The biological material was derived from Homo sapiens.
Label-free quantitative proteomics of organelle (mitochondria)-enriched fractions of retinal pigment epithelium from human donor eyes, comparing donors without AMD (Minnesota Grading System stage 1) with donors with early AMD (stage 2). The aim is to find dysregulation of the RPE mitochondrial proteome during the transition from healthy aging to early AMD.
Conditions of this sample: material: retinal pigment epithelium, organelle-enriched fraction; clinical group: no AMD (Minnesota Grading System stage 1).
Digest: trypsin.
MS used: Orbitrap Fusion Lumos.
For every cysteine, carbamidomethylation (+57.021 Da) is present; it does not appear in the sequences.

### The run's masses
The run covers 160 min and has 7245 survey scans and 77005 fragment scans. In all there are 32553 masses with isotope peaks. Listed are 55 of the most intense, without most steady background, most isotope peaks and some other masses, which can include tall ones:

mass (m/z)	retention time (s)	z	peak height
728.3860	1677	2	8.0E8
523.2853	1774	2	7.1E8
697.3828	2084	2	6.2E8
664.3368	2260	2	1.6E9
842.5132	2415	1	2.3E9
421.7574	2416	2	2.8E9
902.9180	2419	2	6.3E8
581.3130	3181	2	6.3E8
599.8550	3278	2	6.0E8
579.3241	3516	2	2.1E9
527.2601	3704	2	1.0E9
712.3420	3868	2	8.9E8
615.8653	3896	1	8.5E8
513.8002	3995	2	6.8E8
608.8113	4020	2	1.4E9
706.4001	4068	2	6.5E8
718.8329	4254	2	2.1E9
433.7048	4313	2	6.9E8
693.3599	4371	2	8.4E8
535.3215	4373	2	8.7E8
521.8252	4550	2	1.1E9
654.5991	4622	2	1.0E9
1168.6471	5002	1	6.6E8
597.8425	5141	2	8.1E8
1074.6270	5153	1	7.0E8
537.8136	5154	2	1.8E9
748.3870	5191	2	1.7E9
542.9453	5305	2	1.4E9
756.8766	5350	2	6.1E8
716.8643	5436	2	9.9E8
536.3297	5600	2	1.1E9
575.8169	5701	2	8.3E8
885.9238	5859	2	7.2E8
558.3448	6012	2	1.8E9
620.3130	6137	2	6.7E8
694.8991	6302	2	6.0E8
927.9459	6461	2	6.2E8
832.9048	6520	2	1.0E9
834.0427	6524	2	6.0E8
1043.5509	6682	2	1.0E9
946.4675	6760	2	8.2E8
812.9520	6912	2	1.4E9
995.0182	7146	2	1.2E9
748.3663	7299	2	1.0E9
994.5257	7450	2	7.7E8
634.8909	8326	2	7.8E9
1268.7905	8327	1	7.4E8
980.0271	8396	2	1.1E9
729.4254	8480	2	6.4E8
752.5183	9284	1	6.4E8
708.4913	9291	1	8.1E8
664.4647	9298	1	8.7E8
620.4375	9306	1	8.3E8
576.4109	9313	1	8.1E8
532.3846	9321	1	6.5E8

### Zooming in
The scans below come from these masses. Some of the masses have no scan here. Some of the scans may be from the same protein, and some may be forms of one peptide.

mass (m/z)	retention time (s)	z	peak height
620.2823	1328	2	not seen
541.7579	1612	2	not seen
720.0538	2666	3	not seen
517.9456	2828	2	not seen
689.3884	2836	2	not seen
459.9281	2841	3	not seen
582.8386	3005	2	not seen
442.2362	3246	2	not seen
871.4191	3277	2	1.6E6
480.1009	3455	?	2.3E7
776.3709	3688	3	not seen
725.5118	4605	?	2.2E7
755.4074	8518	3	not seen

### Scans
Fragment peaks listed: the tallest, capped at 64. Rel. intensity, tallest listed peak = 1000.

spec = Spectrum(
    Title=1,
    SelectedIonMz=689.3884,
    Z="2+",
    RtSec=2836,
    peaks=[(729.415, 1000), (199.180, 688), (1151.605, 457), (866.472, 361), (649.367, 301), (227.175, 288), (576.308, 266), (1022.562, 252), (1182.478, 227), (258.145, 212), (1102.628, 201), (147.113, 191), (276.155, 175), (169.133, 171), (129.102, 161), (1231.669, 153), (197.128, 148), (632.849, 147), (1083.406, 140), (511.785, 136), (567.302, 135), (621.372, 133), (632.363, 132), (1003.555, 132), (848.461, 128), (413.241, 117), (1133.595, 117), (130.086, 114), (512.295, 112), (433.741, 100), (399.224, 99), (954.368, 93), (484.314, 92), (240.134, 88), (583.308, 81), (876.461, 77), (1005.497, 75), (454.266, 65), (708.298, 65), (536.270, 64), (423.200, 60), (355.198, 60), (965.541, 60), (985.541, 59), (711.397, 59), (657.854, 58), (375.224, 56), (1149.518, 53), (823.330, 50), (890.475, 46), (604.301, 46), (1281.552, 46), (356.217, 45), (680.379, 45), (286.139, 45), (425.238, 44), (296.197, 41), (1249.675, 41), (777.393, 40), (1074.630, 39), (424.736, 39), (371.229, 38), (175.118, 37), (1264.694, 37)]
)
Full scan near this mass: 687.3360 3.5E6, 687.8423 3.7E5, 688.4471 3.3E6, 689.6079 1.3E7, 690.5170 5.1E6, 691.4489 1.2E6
Proposed peptide: LIEGVHPGSLVEK - 0.99
From: Stromal interaction molecule 1 (STIM1, Q13586)
Ions assigned: y7 = 729.415, a2 = 199.180, y11 = 1151.605, y8 = 866.472, b6 = 649.367, b2 = 227.175, y11²⁺ = 576.308, y10 = 1022.562, y2-H2O = 258.145, b11 = 1102.628, y1 = 147.113, y2 = 276.155, y1-H2O = 129.102, b12 = 1231.669, y12²⁺ = 632.849, y10²⁺ = 511.785, y11-H2O²⁺ = 567.302, a6 = 621.372, y6 = 632.363, b10 = 1003.555, y8-H2O = 848.461, b4 = 413.241, y11-H2O = 1133.595, y1-NH3 = 130.086, y8²⁺ = 433.741, int. IEGV = 399.224, int. PGSLVE = 583.308, int. PGSLV = 454.266, int. EGVH = 423.200, int. PGSL = 355.198, y9 = 965.541, b10-H2O = 985.541, y7-H2O = 711.397, y3 = 375.224, b9 = 890.475, b3 = 356.217, precursor-H2O²⁺ = 680.379, int. EGV = 286.139, a11 = 1074.630, y8-H2O²⁺ = 424.736, y12 = 1264.694

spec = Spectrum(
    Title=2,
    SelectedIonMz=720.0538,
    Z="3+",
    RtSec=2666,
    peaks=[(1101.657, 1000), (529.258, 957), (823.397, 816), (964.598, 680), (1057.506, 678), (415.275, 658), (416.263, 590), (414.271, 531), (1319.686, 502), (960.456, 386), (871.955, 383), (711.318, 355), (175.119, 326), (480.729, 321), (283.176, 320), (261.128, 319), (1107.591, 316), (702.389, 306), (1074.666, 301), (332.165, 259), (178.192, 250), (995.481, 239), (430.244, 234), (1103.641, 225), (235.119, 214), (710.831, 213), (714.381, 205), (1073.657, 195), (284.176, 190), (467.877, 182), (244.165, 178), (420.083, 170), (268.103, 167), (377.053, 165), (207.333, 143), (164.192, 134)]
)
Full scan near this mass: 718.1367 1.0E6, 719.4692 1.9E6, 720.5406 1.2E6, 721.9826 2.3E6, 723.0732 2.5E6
Proposed peptide: LSALRPIVNHPHYEDAGLR - 0.90
From: Protein C-mannosyl-transferase DPY19L1 (DPY19L1, Q2PZI1)
Ions assigned: b10 = 1101.657, y9²⁺ = 529.258, y7 = 823.397, b9 = 964.598, y9 = 1057.506, y4 = 416.263, y8 = 960.456, b15²⁺ = 871.955, y1 = 175.119, y8²⁺ = 480.729, int. HP = 235.119, precursor-NH3³⁺ = 714.381, a10 = 1073.657, a3 = 244.165

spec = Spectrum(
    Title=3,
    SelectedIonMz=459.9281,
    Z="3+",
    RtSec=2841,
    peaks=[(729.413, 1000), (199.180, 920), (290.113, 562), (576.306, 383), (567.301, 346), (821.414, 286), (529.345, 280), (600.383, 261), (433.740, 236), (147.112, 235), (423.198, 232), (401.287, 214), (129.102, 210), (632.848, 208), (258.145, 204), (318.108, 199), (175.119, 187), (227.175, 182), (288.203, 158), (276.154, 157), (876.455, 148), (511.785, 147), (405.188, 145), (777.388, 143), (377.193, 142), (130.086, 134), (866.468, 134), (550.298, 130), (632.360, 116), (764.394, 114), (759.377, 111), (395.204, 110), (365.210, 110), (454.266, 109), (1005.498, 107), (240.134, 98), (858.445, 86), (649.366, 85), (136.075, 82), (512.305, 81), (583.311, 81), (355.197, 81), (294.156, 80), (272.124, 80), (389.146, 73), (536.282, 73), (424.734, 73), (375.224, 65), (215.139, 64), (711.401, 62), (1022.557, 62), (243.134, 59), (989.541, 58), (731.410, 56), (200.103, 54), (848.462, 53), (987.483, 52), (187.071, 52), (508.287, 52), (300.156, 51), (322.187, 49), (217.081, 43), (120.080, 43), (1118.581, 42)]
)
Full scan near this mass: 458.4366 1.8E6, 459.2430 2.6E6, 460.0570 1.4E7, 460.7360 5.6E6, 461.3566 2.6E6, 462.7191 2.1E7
The same neutral mass as scan 1, at another charge and at about the same time. The peaks in common include scan 1's y6, y7, y8, y8²⁺, y10, y10²⁺, y11²⁺ and y12²⁺.
Proposed peptide: LIEGVHPGSLVEK - 0.99
From: Stromal interaction molecule 1 (STIM1, Q13586)
Ions assigned: y7 = 729.413, a2 = 199.180, y11²⁺ = 576.306, y11-H2O²⁺ = 567.301, y8²⁺ = 433.740, y1 = 147.112, int. EGVH = 423.198, y1-H2O = 129.102, y12²⁺ = 632.848, y2-H2O = 258.145, b2 = 227.175, y2 = 276.154, y10²⁺ = 511.785, y1-NH3 = 130.086, y8 = 866.468, y6 = 632.360, y7²⁺ = 365.210, int. PGSLV = 454.266, b6 = 649.366, b5 = 512.305, int. PGSLVE = 583.311, int. PGSL = 355.197, int. GVH = 294.156, y8-H2O²⁺ = 424.734, y3 = 375.224, int. IE-CO = 215.139, y7-H2O = 711.401, y10 = 1022.557, int. IE = 243.134, y8-H2O = 848.462, int. EG = 187.071, int. IEG = 300.156
Looks chimeric with: VGDVVEFR (2+, m/z 460.74): y1 = 175.119, b3 = 272.124, y2 = 322.187, y4 = 550.298, y6 = 764.394, y7 = 821.414

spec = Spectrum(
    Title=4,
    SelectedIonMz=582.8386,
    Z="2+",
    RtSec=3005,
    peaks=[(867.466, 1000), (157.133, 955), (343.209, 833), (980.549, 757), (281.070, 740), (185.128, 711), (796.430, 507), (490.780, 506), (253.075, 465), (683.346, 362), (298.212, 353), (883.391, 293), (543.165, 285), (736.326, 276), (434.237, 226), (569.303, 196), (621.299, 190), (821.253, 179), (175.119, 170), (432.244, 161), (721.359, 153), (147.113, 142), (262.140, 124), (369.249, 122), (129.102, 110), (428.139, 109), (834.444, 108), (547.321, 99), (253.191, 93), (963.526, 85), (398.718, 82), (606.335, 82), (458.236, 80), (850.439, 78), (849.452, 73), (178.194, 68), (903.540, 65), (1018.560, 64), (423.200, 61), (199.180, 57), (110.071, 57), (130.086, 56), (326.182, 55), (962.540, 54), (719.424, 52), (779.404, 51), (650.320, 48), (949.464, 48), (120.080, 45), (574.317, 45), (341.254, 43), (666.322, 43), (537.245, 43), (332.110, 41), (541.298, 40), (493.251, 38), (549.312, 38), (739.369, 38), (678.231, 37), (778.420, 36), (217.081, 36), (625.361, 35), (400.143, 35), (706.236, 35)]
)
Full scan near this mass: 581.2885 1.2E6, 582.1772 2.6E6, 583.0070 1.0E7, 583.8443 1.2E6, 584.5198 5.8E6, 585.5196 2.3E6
Proposed peptide: ALLALNHGLDK - 0.99
From: Stromal interaction molecule 1 (STIM1, Q13586)
Ions assigned: y8 = 867.466, a2 = 157.133, y9 = 980.549, b2 = 185.128, y7 = 796.430, y9²⁺ = 490.780, y6 = 683.346, b3 = 298.212, y8²⁺ = 434.237, y5 = 569.303, y4 = 432.244, y1 = 147.113, y2 = 262.140, b4 = 369.249, y1-H2O = 129.102, y10²⁺ = 547.321, y9-NH3 = 963.526, y7²⁺ = 398.718, y8-NH3 = 850.439, y8-H2O = 849.452, b9 = 903.540, b10 = 1018.560, int. HGLD = 423.200, imm. H = 110.071, y1-NH3 = 130.086, y9-H2O = 962.540, y7-NH3 = 779.404, a4 = 341.254, y6-NH3 = 666.322, y7-H2O = 778.420

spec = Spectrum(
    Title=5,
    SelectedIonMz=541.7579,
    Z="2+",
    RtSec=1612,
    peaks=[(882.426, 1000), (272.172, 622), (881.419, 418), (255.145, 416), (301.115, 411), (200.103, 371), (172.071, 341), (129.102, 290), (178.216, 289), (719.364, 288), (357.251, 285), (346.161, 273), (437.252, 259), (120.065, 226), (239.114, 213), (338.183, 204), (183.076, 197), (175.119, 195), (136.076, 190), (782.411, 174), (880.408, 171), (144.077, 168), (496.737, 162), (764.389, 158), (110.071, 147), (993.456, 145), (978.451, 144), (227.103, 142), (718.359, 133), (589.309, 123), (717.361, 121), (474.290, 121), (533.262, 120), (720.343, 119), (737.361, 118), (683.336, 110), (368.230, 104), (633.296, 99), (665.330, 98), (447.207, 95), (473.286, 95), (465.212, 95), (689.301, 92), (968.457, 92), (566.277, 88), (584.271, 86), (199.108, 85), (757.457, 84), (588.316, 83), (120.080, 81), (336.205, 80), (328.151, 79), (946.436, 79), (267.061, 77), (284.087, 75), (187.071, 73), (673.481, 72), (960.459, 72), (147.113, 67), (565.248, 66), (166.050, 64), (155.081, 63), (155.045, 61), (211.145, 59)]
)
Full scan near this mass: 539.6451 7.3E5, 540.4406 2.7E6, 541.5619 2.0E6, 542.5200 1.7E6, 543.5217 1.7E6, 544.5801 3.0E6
Proposed peptide: NGEVVHTPET - 0.99
From: Monocarboxylate transporter 4 (SLC16A3, O15427)
Ions assigned: b3 = 301.115, b2 = 172.071, y3 = 346.161, int. VVHT = 437.252, y1 = 120.065, int. VHT = 338.183, y7 = 782.411, a2 = 144.077, y7-H2O = 764.389, imm. H = 110.071, b7-NH3 = 720.343, b7 = 737.361, y6 = 683.336, y6-H2O = 665.330, y4 = 447.207, int. HTPE = 465.212, y9 = 968.457, y5 = 584.271, int. VVH = 336.205, y3-H2O = 328.151, b9-NH3 = 946.436, b3-NH3 = 284.087, b2-NH3 = 155.045

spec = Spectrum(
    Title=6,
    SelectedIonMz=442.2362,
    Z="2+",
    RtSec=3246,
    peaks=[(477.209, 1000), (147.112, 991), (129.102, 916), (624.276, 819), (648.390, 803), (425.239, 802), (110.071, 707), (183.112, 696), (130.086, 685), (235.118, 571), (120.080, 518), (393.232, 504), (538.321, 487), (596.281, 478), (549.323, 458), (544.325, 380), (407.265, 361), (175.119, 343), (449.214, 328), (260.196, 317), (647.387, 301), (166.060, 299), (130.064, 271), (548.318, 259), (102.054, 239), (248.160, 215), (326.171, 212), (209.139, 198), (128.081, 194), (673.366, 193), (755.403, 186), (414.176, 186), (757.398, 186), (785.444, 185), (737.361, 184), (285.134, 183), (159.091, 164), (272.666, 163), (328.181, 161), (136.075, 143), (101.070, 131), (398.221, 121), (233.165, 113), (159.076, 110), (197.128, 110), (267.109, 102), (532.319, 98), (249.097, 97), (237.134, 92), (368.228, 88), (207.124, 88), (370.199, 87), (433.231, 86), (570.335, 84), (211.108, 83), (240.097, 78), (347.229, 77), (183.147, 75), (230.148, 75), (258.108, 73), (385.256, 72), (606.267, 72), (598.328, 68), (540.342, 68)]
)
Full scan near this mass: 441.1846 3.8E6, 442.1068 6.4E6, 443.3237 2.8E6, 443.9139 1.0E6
Proposed peptide: [Glu->pyro-Glu]-EVEHFLK - 0.70
From: Monocarboxylate transporter 4 (SLC16A3, O15427) (or a close relative), if the peptide is right
Ions assigned: b4 = 477.209, y1 = 147.112, y1-H2O = 129.102, b5 = 624.276, imm. H = 110.071, a2 = 183.112, y1-NH3 = 130.086, imm. F = 120.080, a5 = 596.281, y4 = 544.325, y3 = 407.265, a4 = 449.214, y2 = 260.196, imm. E = 102.054, y5 = 673.366, y6-NH3 = 755.403, int. EHF = 414.176, b6 = 737.361, int. HF = 285.134, y4²⁺ = 272.666, y5-H2O²⁺ = 328.181, int. HFL = 398.221, int. EH = 267.109, int. EH-H2O = 249.097, precursor-H2O²⁺ = 433.231, b2 = 211.108, b5-H2O = 606.267

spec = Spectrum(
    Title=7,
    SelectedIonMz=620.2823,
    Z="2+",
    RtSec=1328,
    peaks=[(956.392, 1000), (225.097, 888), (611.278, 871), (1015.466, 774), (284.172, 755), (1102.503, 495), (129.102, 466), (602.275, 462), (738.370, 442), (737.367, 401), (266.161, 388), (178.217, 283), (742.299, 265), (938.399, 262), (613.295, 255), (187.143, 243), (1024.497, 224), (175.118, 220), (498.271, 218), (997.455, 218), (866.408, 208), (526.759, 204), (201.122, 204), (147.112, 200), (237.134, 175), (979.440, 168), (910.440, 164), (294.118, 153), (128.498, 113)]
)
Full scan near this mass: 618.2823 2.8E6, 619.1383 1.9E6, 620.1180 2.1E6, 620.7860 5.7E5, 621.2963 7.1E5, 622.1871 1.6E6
Proposed peptide: HSSSLDDVDHK - 0.99
From: Stromal interaction molecule 1 (STIM1, Q13586)
Ions assigned: b9 = 956.392, b2 = 225.097, precursor-H2O²⁺ = 611.278, y9 = 1015.466, y2 = 284.172, y10 = 1102.503, y1-H2O = 129.102, y2-H2O = 266.161, b7 = 742.299, b9-H2O = 938.399, y5 = 613.295, y4 = 498.271, y9-H2O = 997.455, int. SL = 201.122, y1 = 147.112, y8-H2O = 910.440, b3-H2O = 294.118

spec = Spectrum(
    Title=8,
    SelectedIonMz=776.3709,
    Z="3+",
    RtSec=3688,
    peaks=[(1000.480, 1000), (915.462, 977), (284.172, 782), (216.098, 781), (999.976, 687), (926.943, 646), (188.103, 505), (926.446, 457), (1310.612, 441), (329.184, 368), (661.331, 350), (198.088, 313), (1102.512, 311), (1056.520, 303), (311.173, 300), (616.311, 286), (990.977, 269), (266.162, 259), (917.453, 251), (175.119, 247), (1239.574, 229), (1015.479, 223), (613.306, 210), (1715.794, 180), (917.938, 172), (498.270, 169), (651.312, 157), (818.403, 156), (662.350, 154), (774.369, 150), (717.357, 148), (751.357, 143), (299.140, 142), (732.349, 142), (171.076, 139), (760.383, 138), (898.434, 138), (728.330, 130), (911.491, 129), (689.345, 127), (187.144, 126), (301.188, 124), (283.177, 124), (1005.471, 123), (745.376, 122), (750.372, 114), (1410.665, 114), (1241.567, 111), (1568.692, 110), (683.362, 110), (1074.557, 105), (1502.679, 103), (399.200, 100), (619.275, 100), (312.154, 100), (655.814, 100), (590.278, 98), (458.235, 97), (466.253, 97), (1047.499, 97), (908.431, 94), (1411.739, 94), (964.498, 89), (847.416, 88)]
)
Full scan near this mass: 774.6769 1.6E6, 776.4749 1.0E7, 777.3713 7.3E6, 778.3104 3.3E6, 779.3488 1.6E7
Against scan 7, the neutral mass is about 1087.54 Da heavier. Shared peaks include scan 7's y2, y4, y5, y9 and y10.
Proposed peptide: NTLFGTFHVAHSSSLDDVDHK - 0.99
From: Stromal interaction molecule 1 (STIM1, Q13586)
Ions assigned: b9-NH3 = 1000.480, y2 = 284.172, b2 = 216.098, y18²⁺ = 999.976, y17²⁺ 13C = 926.943, a2 = 188.103, y17²⁺ = 926.446, y12 = 1310.612, b3 = 329.184, b2-H2O = 198.088, y10 = 1102.512, y19²⁺ = 1056.520, b3-H2O = 311.173, b6-H2O = 616.311, y18-H2O²⁺ = 990.977, y2-H2O = 266.162, y17-H2O²⁺ = 917.453, y11 = 1239.574, y9 = 1015.479, y5 = 613.306, y17-NH3²⁺ = 917.938, y4 = 498.270, y6 = 728.330, a3 = 301.188, y3 = 399.200, b3-NH3 = 312.154, y12²⁺ = 655.814, b4-H2O = 458.235, y19-H2O²⁺ = 1047.499, y15²⁺ = 847.416

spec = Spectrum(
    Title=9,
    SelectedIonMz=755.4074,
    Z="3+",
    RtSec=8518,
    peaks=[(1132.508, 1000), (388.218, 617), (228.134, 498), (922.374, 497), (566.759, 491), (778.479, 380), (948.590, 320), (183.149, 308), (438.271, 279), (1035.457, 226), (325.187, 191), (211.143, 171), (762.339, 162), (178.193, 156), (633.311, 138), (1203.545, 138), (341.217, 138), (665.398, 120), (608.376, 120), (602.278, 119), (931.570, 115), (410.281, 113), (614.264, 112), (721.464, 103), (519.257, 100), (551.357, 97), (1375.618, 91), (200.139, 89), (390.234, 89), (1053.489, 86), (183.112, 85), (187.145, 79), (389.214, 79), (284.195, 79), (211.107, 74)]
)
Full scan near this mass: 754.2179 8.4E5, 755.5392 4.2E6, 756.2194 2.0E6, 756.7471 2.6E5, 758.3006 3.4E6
Proposed peptide: LNLPINIIGLAPLCENMPSGK - 0.99
From: Cytosol aminopeptidase (LAP3, P28838)
Ions assigned: y10 = 1132.508, y4 = 388.218, b2 = 228.134, y8 = 922.374, y10²⁺ = 566.759, b7 = 778.479, b9 = 948.590, int. LP-CO = 183.149, b4 = 438.271, y9 = 1035.457, int. NLP = 325.187, int. LP = 211.143, y7 = 762.339, y11 = 1203.545, b3 = 341.217, b6 = 665.398, int. PINIIG = 608.376, y11²⁺ = 602.278, y5 = 519.257, b5 = 551.357, a2 = 200.139, int. IIG = 284.195, b2-NH3 = 211.107

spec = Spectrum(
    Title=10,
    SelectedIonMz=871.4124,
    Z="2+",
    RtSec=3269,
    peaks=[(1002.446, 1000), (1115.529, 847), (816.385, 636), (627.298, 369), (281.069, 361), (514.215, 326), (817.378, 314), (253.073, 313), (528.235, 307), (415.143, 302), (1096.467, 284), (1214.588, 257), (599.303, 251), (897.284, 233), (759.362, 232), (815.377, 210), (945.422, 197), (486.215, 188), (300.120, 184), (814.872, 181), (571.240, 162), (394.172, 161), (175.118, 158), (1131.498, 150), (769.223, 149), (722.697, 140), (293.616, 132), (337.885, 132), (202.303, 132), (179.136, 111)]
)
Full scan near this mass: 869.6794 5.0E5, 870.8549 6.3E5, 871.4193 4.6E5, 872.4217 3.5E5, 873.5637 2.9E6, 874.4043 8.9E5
Proposed peptide: LPSDDVIGEGPGETEAR - 0.99
From: Katanin-interacting protein (KATNIP, O60303)
Ions assigned: y10 = 1002.446, y11 = 1115.529, y8 = 816.385, b6 = 627.298, int. PSDDV = 514.215, b5 = 528.235, int. PSDD = 415.143, y12 = 1214.588, a6 = 599.303, y7 = 759.362, y16²⁺ 13C = 815.377, y9 = 945.422, int. PSD = 300.120, y16²⁺ = 814.872, y1 = 175.118

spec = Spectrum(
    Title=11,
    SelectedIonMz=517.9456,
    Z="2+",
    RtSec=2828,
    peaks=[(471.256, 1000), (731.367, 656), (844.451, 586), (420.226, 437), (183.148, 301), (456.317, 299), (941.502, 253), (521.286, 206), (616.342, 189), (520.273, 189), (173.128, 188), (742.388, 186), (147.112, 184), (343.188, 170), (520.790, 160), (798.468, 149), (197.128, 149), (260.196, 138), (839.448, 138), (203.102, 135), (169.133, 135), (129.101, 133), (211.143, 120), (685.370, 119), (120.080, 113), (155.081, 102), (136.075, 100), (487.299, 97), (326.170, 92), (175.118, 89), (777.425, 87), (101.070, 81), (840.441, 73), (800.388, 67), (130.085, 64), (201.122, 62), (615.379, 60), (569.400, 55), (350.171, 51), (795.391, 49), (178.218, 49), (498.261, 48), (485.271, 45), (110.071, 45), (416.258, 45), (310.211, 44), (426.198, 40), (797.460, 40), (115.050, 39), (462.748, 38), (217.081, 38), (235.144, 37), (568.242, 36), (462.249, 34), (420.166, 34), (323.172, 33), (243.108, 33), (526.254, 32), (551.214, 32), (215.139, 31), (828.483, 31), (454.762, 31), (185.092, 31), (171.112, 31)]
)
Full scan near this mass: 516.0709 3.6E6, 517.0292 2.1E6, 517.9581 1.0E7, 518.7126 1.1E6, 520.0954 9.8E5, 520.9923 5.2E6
Proposed peptide: unknown

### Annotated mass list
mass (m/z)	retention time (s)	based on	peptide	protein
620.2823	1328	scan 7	HSSSLDDVDHK	STIM1
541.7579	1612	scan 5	NGEVVHTPET	SLC16A3
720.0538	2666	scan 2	LSALRPIVNHPHYEDAGLR	DPY19L1
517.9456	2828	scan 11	no label	-
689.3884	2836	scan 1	LIEGVHPGSLVEK	STIM1
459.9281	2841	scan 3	LIEGVHPGSLVEK	STIM1
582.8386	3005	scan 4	ALLALNHGLDK	STIM1
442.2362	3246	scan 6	[Glu->pyro-Glu]-EVEHFLK (uncertain)	SLC16A3 (or a close relative), if the peptide is right
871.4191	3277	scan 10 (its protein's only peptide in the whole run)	LPSDDVIGEGPGETEAR	KATNIP (rests on one peptide)
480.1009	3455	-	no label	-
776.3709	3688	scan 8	NTLFGTFHVAHSSSLDDVDHK	STIM1
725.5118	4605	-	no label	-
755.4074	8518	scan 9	LNLPINIIGLAPLCENMPSGK	LAP3

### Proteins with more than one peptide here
- Scans 1, 3, 4, 7 and 8: 4 peptides of Stromal interaction molecule 1 (STIM1, Q13586). These scans cover residues 388-408, 559-571 and 582-592 of its 685 residues.